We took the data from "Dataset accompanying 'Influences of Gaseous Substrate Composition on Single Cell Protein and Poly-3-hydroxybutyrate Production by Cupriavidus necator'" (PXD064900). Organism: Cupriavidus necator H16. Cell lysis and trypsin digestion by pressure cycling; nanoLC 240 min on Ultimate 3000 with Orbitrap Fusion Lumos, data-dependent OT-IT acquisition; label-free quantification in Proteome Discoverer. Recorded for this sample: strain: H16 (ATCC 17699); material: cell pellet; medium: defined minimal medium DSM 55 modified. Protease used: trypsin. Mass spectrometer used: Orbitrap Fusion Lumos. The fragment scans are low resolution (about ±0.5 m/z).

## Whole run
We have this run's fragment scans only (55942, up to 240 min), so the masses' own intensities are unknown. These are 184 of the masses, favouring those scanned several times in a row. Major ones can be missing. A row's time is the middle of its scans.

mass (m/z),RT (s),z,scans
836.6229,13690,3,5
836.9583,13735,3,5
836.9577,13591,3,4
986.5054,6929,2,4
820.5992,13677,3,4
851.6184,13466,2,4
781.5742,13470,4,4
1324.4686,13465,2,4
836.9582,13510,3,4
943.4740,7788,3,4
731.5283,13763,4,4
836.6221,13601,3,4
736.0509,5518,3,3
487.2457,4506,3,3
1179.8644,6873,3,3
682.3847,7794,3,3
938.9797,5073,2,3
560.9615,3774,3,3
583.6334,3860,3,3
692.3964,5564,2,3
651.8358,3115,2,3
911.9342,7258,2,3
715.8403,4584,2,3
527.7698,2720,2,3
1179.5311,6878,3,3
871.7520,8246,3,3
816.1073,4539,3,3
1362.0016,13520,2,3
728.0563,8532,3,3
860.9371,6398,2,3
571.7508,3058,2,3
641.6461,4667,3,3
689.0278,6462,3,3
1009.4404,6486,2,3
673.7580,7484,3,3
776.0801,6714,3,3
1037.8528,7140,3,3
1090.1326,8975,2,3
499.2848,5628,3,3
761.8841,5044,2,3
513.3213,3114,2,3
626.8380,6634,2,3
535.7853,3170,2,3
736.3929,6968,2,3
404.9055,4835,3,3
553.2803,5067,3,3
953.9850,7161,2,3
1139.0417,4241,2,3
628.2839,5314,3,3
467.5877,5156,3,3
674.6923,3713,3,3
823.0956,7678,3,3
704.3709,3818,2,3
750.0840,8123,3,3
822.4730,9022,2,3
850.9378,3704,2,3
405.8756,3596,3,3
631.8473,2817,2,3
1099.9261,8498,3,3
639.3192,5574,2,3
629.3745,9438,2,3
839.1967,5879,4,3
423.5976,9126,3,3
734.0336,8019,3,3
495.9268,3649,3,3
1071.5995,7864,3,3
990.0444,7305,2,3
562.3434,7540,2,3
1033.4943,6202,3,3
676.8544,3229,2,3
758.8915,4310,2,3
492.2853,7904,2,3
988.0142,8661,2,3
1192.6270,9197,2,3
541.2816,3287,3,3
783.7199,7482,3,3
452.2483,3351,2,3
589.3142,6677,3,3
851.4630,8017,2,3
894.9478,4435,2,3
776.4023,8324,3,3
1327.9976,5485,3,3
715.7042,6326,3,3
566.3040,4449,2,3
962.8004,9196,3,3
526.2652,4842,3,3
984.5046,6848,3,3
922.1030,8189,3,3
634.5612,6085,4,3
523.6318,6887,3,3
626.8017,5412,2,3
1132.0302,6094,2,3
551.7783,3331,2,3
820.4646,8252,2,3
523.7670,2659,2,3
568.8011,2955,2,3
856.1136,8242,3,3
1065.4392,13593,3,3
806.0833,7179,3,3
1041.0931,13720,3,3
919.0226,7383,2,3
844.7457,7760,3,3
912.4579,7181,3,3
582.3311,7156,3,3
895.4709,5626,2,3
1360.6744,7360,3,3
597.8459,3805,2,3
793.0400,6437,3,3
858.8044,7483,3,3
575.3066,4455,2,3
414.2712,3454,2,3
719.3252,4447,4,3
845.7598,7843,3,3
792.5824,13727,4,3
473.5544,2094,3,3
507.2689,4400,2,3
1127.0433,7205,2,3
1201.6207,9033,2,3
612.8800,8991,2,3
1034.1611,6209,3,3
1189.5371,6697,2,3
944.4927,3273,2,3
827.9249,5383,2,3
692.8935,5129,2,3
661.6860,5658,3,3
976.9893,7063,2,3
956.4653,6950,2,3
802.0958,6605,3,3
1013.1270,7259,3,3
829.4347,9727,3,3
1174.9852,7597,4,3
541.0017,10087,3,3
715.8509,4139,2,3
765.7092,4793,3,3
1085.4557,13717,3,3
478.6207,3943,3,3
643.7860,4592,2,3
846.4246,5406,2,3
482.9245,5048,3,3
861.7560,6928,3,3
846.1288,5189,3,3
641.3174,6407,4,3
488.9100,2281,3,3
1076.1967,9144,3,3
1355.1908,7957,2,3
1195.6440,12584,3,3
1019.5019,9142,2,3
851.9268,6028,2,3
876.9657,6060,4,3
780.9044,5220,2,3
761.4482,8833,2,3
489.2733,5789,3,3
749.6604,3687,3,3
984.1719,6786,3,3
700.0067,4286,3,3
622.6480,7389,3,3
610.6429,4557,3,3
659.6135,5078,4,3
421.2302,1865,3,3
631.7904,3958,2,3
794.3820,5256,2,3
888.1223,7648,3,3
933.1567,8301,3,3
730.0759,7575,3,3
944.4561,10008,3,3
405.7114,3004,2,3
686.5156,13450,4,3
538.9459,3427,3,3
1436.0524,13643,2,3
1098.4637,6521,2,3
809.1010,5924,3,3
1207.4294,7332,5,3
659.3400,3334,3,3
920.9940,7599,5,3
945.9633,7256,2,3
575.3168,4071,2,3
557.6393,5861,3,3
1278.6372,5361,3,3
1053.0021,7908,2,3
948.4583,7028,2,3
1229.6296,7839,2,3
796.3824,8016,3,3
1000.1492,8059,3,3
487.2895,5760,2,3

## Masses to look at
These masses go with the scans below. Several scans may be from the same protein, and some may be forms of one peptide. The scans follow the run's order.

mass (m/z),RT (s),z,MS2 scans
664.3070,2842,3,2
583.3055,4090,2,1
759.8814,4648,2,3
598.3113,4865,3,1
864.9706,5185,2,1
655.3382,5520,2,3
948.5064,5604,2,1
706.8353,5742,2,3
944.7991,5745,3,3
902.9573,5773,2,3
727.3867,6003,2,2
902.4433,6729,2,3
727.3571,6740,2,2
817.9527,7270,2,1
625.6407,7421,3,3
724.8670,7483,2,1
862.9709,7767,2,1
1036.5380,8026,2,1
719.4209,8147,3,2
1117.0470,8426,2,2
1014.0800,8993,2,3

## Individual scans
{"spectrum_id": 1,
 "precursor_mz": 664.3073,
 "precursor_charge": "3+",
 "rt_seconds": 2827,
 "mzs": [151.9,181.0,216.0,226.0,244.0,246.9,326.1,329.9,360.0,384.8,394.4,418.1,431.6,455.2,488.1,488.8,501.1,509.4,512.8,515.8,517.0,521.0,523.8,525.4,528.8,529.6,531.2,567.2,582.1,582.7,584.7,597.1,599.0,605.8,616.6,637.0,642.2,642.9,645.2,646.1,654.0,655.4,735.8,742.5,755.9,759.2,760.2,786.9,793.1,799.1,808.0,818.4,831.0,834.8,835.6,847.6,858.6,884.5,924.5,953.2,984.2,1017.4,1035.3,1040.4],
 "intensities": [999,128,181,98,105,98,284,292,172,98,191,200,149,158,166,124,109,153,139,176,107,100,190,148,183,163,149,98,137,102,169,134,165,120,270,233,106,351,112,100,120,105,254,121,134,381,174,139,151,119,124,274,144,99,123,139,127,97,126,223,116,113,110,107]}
Top hit: SGFGTKYEM[Oxidation]SKPEDSSPK, probability 90%
Ions assigned:
- y7, 759.2
- y4, 418.1
- y7 13C, 760.2
- y9++, 488.1
- b9++, 509.4
- b15++, 831.0
- b9, 1017.4
- y2, 244.0

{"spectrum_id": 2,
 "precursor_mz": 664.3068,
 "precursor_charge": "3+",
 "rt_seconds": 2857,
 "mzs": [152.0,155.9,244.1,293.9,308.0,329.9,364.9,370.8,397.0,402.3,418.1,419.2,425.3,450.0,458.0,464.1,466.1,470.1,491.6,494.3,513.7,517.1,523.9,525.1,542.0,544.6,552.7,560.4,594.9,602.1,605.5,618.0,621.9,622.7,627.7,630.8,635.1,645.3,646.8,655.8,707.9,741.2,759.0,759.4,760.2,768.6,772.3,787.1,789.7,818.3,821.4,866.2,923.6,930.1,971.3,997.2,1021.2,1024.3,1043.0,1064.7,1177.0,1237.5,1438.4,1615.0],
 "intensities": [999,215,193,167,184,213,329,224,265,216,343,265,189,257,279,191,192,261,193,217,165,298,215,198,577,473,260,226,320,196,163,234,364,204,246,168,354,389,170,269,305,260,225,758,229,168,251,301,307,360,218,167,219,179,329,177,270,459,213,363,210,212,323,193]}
The same precursor as scan 1. The peaks in common include scan 1's y2, y4 and y7.
Top hit: SGFGTKYEM[Oxidation]SKPEDSSPK, probability 90%
Ions assigned:
- y7, 759.4
- y6-NH3, 645.3
- y4, 418.1
- b14++, 787.1
- b5, 450.0
- y7 13C, 760.2
- y2, 244.1

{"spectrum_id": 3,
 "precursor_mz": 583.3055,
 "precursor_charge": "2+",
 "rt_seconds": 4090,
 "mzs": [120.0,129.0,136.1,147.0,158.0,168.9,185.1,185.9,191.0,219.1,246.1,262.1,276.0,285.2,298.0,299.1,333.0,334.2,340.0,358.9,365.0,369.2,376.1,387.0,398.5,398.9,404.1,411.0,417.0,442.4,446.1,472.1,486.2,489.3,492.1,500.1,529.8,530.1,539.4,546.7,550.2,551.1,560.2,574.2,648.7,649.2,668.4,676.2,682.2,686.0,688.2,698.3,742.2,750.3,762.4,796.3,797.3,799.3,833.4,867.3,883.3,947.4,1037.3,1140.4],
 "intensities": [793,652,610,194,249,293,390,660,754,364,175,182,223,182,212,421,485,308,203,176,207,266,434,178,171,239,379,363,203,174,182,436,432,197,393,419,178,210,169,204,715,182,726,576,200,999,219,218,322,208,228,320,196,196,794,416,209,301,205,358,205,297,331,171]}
Top hit: AFNALVGQAM[Oxidation]K, probability 99%
Ions assigned:
- y6, 649.2
- y7, 762.4
- F immonium, 120.0
- a2, 191.0
- y5, 550.2
- y1-H2O, 129.0
- prec-H2O++, 574.2
- b3, 333.0
- a4, 376.1
- b4, 404.1
- b2, 219.1
- y9, 947.4
- y2-H2O, 276.0
- y3, 365.0
- y8, 833.4
- y1, 147.0
- y5 13C, 551.1
- b4-NH3, 387.0

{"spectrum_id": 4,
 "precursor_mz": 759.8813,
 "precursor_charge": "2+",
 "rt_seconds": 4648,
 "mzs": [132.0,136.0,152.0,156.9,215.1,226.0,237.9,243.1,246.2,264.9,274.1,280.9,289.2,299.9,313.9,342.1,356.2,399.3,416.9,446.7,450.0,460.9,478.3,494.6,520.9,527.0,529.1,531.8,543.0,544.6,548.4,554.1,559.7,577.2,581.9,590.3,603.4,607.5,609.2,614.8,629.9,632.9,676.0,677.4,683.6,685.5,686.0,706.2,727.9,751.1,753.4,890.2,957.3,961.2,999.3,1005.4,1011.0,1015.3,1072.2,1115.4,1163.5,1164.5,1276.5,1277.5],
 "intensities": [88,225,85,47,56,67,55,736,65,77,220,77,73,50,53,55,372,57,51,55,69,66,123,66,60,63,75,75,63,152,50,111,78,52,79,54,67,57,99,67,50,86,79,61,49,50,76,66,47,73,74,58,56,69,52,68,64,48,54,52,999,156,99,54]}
Top hit: NQIPESAVAYGDVR, probability 90%
Ions assigned:
- y11, 1163.5
- b2, 243.1
- b3, 356.2
- Y immonium, 136.0
- y2, 274.1
- y11 13C, 1164.5
- a5, 554.1
- y5, 609.2
- y12, 1276.5
- b2-NH3, 226.0
- a2, 215.1
- y12 13C, 1277.5

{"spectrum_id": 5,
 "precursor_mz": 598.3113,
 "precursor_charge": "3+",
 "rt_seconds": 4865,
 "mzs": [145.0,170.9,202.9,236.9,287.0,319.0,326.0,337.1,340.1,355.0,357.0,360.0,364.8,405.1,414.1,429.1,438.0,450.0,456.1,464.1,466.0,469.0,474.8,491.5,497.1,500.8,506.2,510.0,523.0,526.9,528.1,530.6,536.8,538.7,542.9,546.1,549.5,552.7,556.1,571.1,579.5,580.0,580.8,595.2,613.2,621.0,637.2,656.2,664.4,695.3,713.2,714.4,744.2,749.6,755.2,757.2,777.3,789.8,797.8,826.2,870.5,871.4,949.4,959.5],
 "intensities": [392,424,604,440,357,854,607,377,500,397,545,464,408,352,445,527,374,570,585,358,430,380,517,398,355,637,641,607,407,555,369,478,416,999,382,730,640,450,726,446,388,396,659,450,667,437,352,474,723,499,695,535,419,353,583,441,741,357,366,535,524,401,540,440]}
Top hit: no confident match

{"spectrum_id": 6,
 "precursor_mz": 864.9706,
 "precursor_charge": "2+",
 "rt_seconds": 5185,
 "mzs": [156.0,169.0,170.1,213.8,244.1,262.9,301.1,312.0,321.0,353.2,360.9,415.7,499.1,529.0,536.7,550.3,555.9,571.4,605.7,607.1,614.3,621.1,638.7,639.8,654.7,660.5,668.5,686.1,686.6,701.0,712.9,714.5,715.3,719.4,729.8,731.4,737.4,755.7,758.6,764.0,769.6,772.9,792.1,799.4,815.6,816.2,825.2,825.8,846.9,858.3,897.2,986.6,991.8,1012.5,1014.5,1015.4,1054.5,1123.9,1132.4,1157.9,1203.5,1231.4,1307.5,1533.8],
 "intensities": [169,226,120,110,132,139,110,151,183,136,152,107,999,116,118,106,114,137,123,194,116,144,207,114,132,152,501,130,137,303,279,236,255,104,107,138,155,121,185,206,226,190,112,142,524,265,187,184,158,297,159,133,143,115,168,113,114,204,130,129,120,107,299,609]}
Top hit: not identified

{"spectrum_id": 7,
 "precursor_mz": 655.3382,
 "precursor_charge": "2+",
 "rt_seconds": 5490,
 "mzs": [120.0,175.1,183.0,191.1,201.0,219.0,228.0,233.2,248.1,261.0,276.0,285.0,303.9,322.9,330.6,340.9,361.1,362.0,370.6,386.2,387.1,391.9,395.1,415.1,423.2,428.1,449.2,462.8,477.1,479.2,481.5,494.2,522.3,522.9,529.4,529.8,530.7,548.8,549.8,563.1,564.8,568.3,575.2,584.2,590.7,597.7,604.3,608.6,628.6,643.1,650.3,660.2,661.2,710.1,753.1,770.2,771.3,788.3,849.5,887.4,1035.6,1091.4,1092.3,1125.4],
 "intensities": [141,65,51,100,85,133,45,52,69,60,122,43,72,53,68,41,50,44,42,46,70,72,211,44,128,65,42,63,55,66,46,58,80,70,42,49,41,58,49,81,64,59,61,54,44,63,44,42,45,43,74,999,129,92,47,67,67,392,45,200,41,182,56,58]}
Top hit: FAGFVQPPYQR, probability 99%
Ions assigned:
- y5, 660.2
- y6, 788.3
- a4, 395.1
- y7, 887.4
- y9, 1091.4
- b2, 219.0
- y5 13C, 661.2
- b4, 423.2
- b3, 276.0
- a2, 191.1
- b2-H2O, 201.0
- y4, 563.1
- b5, 522.3
- b6, 650.3
- a3, 248.1
- y5++, 330.6
- y1, 175.1
- a5, 494.2
- y9 13C, 1092.3
- y2-H2O, 285.0

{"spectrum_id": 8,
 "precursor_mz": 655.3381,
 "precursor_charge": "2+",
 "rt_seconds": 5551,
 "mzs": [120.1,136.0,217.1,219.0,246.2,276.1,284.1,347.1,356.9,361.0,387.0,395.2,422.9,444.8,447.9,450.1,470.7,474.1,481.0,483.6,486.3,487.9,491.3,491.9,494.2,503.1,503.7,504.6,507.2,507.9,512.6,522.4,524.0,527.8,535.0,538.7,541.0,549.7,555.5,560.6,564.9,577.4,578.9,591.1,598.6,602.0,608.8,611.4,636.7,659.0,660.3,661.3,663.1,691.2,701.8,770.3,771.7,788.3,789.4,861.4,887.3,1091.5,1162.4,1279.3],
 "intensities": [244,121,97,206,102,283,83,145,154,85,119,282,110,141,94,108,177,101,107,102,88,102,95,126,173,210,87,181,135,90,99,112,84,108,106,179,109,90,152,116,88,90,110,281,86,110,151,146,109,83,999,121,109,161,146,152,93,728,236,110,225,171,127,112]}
The same precursor as scan 7. Shared peaks include that scan's b2, b3, y5, y6, y7 and y9.
Top hit: FAGFVQPPYQR, probability 99%
Ions assigned:
- y5, 660.3
- y6, 788.3
- b3, 276.1
- a4 or y6++, 395.2
- y6 13C, 789.4
- y7, 887.3
- b2, 219.0
- a5, 494.2
- y9, 1091.5
- y10, 1162.4
- Y immonium, 136.0
- y5 13C, 661.3

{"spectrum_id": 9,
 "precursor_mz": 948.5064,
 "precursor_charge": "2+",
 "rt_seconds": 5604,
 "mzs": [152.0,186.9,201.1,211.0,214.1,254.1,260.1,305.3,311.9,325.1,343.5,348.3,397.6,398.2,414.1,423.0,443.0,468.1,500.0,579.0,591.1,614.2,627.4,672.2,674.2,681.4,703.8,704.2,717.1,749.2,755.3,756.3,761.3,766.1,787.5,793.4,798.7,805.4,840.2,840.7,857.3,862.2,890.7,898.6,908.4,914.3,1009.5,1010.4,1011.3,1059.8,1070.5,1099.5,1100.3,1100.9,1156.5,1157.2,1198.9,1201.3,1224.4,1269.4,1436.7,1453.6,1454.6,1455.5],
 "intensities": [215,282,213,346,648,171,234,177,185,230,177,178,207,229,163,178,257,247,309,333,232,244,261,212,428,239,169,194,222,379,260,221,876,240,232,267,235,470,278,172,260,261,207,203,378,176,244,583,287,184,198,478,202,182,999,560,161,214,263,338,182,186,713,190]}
Top hit: TGAIVGGALGGGAGAAAGNALGGR, probability 90%
Ions assigned:
- y15, 1156.5
- y19, 1454.6
- y2-H2O, 214.1
- y14, 1099.5
- y16, 1269.4
- y15++, 579.0
- b8, 627.4
- y10, 857.3
- b4-H2O, 325.1
- y14 13C, 1100.3
- y19 13C, 1455.5
- y11, 914.3
- a5, 414.1

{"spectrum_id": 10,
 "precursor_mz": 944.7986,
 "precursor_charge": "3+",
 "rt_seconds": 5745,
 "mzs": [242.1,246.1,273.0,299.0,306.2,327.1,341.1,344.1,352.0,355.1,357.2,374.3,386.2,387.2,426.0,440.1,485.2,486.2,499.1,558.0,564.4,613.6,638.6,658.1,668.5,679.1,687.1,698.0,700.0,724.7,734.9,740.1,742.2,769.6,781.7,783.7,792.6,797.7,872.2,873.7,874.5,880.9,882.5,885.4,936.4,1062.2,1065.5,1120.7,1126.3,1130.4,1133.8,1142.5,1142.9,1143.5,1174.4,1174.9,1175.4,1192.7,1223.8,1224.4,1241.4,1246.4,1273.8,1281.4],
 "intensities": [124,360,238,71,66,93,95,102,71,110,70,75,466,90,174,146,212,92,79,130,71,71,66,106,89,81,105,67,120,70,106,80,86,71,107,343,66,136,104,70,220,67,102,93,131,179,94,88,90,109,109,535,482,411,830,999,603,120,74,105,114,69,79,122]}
Top hit: SGQLVPETQTTVTM[Oxidation]EEGRPPFVADAR, probability 70%
Ions assigned:
- y21++, 1174.9
- b11, 1142.5
- b21-H2O++ or b21-NH3++, 1142.9
- b4, 386.2
- y2, 246.1
- y21+++, 783.7
- b3, 273.0
- b16++, 874.5
- b5, 485.2
- b12, 1241.4
- y22++ or b12-NH3, 1224.4
- y3-NH3, 344.1
- b5 13C, 486.2
- b4 13C, 387.2
- y20++, 1126.3

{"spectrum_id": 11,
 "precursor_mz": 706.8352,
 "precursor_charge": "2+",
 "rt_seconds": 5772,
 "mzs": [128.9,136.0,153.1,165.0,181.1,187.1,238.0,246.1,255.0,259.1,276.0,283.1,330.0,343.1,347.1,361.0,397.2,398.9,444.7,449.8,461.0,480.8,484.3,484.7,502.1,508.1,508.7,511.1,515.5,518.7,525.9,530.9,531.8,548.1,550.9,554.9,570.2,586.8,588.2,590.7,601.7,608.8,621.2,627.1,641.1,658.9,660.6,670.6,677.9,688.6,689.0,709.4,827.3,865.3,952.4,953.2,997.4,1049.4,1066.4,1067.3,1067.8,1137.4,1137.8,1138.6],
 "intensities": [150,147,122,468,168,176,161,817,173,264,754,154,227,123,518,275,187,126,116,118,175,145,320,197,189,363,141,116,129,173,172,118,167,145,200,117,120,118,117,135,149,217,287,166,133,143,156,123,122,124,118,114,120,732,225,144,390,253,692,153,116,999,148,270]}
Top hit: M[Oxidation]QANSPFLFDAR, probability 99%
Ions assigned:
- y10, 1137.4
- y2, 246.1
- b2, 276.0
- y7, 865.3
- y9, 1066.4
- b3, 347.1
- y4, 508.1
- y5, 621.2
- y3, 361.0
- b2-NH3, 259.1
- y9-NH3, 1049.4
- b3-NH3, 330.0
- y8, 952.4
- b4, 461.0
- b6-H2O, 627.1
- y9 13C, 1067.3
- b5, 548.1
- y8 13C, 953.2
- y3-H2O, 343.1

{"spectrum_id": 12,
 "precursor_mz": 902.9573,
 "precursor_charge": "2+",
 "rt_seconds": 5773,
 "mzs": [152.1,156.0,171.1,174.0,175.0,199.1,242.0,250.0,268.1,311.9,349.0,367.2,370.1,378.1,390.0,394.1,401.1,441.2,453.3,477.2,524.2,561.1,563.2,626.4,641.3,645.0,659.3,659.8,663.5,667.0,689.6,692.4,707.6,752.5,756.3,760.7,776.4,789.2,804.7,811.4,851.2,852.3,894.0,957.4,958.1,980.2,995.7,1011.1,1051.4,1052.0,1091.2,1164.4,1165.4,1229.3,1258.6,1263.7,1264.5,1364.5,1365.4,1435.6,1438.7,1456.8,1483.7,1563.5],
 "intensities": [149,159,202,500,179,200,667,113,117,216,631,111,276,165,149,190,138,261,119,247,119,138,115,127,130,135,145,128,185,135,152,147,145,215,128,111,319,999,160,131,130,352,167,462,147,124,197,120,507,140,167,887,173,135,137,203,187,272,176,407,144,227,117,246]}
Top hit: IQQATVLFDPETGETR, probability 99%
Ions assigned:
- y7, 789.2
- y10, 1164.4
- b2, 242.0
- y9, 1051.4
- y13, 1435.6
- b3, 370.1
- y12, 1364.5
- b4, 441.2
- y14, 1563.5
- y11, 1263.7
- y11 13C, 1264.5
- y1, 175.0
- y12 13C, 1365.4
- y10 13C, 1165.4
- prec-H2O++, 894.0
- y6, 692.4
- b6, 641.3
- b5-H2O, 524.2
- y5, 563.2

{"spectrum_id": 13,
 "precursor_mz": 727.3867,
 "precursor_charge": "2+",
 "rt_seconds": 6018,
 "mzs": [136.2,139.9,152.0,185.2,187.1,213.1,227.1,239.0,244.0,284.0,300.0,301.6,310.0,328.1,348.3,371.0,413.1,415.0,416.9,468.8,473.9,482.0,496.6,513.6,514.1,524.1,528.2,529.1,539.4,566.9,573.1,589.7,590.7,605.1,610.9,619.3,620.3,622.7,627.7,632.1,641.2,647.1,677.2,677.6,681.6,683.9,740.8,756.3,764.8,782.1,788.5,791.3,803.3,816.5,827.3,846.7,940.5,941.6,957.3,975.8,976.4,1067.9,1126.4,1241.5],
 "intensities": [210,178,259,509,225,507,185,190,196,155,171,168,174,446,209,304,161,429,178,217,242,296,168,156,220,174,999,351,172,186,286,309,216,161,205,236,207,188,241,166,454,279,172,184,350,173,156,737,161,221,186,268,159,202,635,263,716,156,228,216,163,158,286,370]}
Top hit: VLDADLADLPGGAAR, probability 99%
Ions assigned:
- y6, 528.2
- y8, 756.3
- y10, 940.5
- y9, 827.3
- a2, 185.2
- b2, 213.1
- y7, 641.2
- b3, 328.1
- y13, 1241.5
- y6 13C, 529.1
- y12, 1126.4
- b5, 514.1
- b3-H2O, 310.0
- a3 or y3-NH3, 300.0
- y5-H2O, 413.1
- y10 13C, 941.6

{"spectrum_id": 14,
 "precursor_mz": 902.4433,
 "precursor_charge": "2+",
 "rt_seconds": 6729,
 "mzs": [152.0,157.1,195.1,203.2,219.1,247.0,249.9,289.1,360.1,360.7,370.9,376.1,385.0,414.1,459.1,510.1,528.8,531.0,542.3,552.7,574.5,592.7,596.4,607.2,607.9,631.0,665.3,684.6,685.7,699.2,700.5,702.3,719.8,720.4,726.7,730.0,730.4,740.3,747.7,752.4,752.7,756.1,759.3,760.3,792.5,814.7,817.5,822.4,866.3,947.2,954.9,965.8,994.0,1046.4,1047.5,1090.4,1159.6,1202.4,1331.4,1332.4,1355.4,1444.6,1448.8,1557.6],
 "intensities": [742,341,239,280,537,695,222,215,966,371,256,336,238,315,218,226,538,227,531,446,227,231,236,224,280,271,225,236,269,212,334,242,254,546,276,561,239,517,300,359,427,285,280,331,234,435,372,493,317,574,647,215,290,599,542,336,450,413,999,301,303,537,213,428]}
Top hit: M[Oxidation]VLIGDIVGDDEDAVAR, probability 90%
Ions assigned:
- y13, 1331.4
- b3, 360.1
- b2, 247.0
- y10, 1046.4
- y9, 947.2
- a2, 219.1
- y14, 1444.6
- b7-H2O, 740.3
- y11, 1159.6
- y15, 1557.6
- y1-H2O, 157.1
- y13 13C, 1332.4
- a7, 730.4
- y5, 531.0

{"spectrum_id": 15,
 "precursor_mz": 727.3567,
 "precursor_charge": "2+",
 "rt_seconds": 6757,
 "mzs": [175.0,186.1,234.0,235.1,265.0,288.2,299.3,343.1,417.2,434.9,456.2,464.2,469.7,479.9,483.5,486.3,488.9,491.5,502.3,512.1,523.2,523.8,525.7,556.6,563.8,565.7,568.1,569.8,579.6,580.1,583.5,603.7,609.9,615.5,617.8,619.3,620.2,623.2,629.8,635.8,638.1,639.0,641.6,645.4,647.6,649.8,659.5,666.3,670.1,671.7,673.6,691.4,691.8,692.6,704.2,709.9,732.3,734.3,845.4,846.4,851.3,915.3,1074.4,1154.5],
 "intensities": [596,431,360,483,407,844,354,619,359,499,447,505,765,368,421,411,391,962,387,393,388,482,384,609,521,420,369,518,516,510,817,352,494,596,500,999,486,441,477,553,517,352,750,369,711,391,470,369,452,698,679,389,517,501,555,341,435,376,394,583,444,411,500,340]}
Top hit: NFGGLNFTEADIR, probability 90%
Ions assigned:
- y2, 288.2
- y1, 175.0
- y6, 704.2
- y7, 851.3
- a2, 234.0

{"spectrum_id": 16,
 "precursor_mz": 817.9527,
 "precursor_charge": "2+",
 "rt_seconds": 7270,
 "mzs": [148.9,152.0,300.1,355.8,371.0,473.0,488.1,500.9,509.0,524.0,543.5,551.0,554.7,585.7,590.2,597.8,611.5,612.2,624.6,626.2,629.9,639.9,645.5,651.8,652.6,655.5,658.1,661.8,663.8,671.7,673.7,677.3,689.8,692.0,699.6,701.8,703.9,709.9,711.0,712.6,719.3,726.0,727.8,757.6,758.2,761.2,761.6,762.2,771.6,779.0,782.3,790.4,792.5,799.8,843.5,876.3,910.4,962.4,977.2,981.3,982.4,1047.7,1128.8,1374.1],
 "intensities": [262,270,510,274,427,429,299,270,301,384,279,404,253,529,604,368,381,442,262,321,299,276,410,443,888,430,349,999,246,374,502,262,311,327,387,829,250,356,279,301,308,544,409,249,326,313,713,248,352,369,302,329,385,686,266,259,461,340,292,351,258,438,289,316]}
Top hit: NALLELAHQLQQTR, probability 45%; alternatively NALIELAHQLQQTR, probability 45%
I/L variants: identical fragment masses.
Ions assigned (first sequence):
- y7, 910.4
- y5, 645.5
- y8, 981.3
- y13++, 761.2
- y8 13C, 982.4

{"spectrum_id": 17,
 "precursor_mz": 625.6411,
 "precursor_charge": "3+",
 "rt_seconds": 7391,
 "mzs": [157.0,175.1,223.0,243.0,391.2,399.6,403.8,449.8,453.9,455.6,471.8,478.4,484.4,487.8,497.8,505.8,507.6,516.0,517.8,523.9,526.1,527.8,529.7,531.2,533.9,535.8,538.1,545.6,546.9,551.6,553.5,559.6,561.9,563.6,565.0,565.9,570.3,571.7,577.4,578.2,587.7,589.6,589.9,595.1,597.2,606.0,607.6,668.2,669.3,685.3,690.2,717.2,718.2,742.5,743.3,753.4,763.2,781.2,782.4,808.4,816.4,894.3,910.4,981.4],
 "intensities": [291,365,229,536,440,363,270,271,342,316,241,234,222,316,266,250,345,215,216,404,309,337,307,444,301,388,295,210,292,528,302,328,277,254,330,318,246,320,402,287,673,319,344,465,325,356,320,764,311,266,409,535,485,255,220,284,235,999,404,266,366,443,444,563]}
Top hit: HAAIFGALEALGEGESM[Oxidation]R, probability 90%
Ions assigned:
- y7, 781.2
- b7 or y13++, 668.2
- b10, 981.4
- y5, 595.1
- b9, 910.4
- y8, 894.3
- b8++ or y7++, 391.2
- y7 13C, 782.4
- y1, 175.1
- b6, 597.2
- b9++, 455.6
- y4, 538.1
- y1-H2O, 157.0
- a8, 753.4
- y7-H2O, 763.2

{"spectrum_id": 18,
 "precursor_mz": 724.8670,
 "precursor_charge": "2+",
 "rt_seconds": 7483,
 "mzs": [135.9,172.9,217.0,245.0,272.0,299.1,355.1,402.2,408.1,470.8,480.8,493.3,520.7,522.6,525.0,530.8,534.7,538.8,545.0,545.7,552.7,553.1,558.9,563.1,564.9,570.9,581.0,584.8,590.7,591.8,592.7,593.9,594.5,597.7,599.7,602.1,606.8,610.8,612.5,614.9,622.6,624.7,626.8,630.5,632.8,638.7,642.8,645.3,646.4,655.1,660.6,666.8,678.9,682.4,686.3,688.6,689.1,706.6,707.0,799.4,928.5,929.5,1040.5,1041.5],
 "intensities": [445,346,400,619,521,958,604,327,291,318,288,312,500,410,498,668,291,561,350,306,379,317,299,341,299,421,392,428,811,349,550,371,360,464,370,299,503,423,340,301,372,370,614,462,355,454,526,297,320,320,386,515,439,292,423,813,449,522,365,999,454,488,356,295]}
Top hit: DEYIELDSIVPR, probability 99%
Ions assigned:
- y7, 799.4
- b2, 245.0
- y2, 272.0
- y8, 928.5
- Y immonium, 135.9
- y6, 686.3
- a2, 217.0
- b3, 408.1

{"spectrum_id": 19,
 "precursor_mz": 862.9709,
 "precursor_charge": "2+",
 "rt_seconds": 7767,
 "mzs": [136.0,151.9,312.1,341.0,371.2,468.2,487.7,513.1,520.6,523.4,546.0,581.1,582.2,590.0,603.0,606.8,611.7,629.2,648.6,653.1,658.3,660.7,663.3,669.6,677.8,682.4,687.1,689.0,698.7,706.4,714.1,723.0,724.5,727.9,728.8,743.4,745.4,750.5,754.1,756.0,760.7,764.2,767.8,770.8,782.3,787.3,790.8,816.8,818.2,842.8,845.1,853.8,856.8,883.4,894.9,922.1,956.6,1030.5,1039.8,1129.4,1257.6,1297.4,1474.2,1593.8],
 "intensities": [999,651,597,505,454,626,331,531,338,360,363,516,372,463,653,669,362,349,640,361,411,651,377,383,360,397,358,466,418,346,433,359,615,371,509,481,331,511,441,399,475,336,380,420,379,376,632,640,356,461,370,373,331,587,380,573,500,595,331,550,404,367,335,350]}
Top hit: [Gln->pyro-Glu]-QEGAVQVFEGALPIKR, probability 99%
Ions assigned:
- b5, 468.2
- y9, 1030.5
- y8, 883.4
- y10, 1129.4
- y4, 513.1
- y11, 1257.6
- prec-H2O++, 853.8
- y11++, 629.2

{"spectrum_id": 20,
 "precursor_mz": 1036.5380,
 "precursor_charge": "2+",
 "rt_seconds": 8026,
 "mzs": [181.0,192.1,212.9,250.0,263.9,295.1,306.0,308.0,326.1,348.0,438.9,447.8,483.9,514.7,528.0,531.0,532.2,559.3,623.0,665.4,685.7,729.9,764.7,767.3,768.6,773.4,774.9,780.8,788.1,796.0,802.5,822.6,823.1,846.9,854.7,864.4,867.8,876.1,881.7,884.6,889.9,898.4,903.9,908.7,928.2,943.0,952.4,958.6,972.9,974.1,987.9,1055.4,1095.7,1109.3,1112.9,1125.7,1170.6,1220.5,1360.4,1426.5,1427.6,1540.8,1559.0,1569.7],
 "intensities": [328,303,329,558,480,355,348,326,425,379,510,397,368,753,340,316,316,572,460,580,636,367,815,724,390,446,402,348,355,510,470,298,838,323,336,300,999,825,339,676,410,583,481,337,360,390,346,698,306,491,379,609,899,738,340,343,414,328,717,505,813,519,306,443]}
Top hit: FEAIANPSLLENDADLAIR, probability 40%
Ions assigned:
- y17++, 898.4
- y12++, 665.4
- y14, 1540.8
- y7, 773.4
- b3, 348.0
- b5, 532.2

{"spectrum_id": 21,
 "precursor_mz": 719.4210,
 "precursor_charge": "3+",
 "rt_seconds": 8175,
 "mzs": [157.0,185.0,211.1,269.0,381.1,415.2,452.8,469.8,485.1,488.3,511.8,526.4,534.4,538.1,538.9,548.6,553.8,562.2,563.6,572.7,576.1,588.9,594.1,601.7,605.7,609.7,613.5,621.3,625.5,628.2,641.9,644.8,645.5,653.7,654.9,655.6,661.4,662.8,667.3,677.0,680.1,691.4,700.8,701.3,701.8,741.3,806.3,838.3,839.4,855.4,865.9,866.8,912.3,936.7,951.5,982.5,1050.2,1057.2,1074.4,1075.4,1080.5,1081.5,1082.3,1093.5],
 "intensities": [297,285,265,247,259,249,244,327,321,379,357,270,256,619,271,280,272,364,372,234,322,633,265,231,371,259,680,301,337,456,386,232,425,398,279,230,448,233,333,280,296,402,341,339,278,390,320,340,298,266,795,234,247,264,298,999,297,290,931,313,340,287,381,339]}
Top hit: none found

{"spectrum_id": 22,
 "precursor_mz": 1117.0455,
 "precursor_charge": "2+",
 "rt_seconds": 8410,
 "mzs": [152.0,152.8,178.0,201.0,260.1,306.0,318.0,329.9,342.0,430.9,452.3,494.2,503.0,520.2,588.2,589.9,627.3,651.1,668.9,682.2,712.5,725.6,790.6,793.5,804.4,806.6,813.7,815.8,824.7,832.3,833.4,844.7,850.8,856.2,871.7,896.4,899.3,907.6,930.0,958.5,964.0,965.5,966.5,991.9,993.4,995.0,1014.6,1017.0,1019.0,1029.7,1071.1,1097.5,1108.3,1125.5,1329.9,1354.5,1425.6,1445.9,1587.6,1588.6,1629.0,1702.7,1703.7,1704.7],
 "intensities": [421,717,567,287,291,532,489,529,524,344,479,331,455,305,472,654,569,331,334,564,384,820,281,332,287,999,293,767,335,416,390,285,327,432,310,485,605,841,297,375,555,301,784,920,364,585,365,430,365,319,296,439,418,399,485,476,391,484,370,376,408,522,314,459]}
Top hit: SLDDVDYAFVN[Deamidated]GNYALASGLK, probability 55%; alternatively SLDDVDYAFVNGNYALASGLK with an M+1 precursor, probability 15%
A deamidated peptide is hard to tell from a heavier isotope of the unmodified one.
Ions assigned (first sequence):
- b6-H2O, 627.3
- y13, 1354.5
- y6, 588.2
- y19++, 1017.0
- prec-H2O++, 1108.3
- b10, 1125.5
- y14, 1425.6
- y10, 993.4
- b4, 430.9
- y2, 260.1
- y8-H2O, 804.4
- b2, 201.0
- b7-H2O, 790.6

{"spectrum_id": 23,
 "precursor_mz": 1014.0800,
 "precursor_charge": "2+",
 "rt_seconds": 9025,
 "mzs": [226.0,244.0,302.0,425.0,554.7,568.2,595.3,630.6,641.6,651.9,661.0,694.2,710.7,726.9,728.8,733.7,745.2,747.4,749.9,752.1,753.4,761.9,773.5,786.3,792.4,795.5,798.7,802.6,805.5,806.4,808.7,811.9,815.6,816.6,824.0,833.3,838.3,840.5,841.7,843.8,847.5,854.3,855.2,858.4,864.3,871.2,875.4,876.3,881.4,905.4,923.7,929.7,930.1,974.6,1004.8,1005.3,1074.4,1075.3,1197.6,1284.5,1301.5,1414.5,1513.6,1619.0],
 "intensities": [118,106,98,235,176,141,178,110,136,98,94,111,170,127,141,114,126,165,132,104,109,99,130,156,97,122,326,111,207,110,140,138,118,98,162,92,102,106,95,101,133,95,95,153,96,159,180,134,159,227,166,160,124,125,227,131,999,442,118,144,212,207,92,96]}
Top hit: LALTDVIQVPTAPIGIYSR, probability 99%
Ions assigned:
- y10, 1074.4
- y10 13C, 1075.3
- y3, 425.0
- prec-H2O++, 1004.8
- y12, 1301.5
- y13, 1414.5
- y7, 805.5
- y5 or b6-H2O, 595.3
- y8-H2O, 858.4
- y12-NH3, 1284.5
- y7 13C, 806.4
- y2-H2O, 244.0
- b8, 854.3
- y14, 1513.6

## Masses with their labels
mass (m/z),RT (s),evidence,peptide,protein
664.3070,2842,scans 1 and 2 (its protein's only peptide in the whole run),SGFGTKYEM[Oxidation]SKPEDSSPK,Hypothetical membrane associated protein (Q0K849) (rests on one peptide)
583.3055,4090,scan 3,AFNALVGQAM[Oxidation]K,gatB
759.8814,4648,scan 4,NQIPESAVAYGDVR,M20/M25/M40 family metallo-hydrolase (Q0K278)
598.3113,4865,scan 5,unassigned,-
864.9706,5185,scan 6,unassigned,-
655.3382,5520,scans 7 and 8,FAGFVQPPYQR,Lipoprotein (Q0JZ10)
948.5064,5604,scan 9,TGAIVGGALGGGAGAAAGNALGGR,Glycine zipper domain-containing protein (Q0JZL6)
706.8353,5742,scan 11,M[Oxidation]QANSPFLFDAR,PHG234
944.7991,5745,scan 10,SGQLVPETQTTVTM[Oxidation]EEGRPPFVADAR (uncertain),"M20/M25/M40 family metallo-hydrolase (Q0K278), if the peptide is right"
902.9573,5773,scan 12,IQQATVLFDPETGETR,gatB
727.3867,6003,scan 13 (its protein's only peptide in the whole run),VLDADLADLPGGAAR,ugd (rests on one peptide)
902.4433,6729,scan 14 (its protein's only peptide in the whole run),M[Oxidation]VLIGDIVGDDEDAVAR,glpCD (rests on one peptide)
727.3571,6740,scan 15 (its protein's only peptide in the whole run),NFGGLNFTEADIR,ubiU (rests on one peptide)
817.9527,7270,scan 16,NALLELAHQLQQTR (I or L uncertain),M20/M25/M40 family metallo-hydrolase (Q0K278)
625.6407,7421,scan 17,HAAIFGALEALGEGESM[Oxidation]R,PHG234
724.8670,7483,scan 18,DEYIELDSIVPR,M20/M25/M40 family metallo-hydrolase (Q0K278)
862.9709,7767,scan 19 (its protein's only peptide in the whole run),[Gln->pyro-Glu]-QEGAVQVFEGALPIKR,Polyisoprenoid-binding protein (Q0K724) (rests on one peptide)
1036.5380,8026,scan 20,FEAIANPSLLENDADLAIR (only a guess),"htpG, if the peptide is right"
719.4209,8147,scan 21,unassigned,-
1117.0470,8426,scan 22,SLDDVDYAFVN[Deamidated]GNYALASGLK (uncertain),"Lipoprotein (Q0JZ10), if the peptide is right"
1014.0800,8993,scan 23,LALTDVIQVPTAPIGIYSR,Lipoprotein (Q0JZ10)

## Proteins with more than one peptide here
- Scans 3 and 12: 2 peptides of Aspartyl/glutamyl-tRNA(Asn/Gln) amidotransferase subunit B (gatB, Q0KFG1). These scans cover residues 248-263 and 455-465 of its 485 residues.
- Scans 4, 16 and 18: 3 peptides of M20/M25/M40 family metallo-hydrolase (H16_B1105, Q0K278). These scans cover residues 242-255, 278-291 and 394-405 of its 419 residues. Scan 10 may belong here too.
- Scans 7, 8 and 23: 2 peptides of Lipoprotein (H16_B2232, Q0JZ10). These scans cover residues 103-121 and 263-273 of its 273 residues. Scan 22 may belong here too.
- Scans 11 and 17: 2 peptides of DUF2249 domain-containing protein (PHG234, Q7WXA3). These scans cover residues 1-12 and 20-37 of its 99 residues.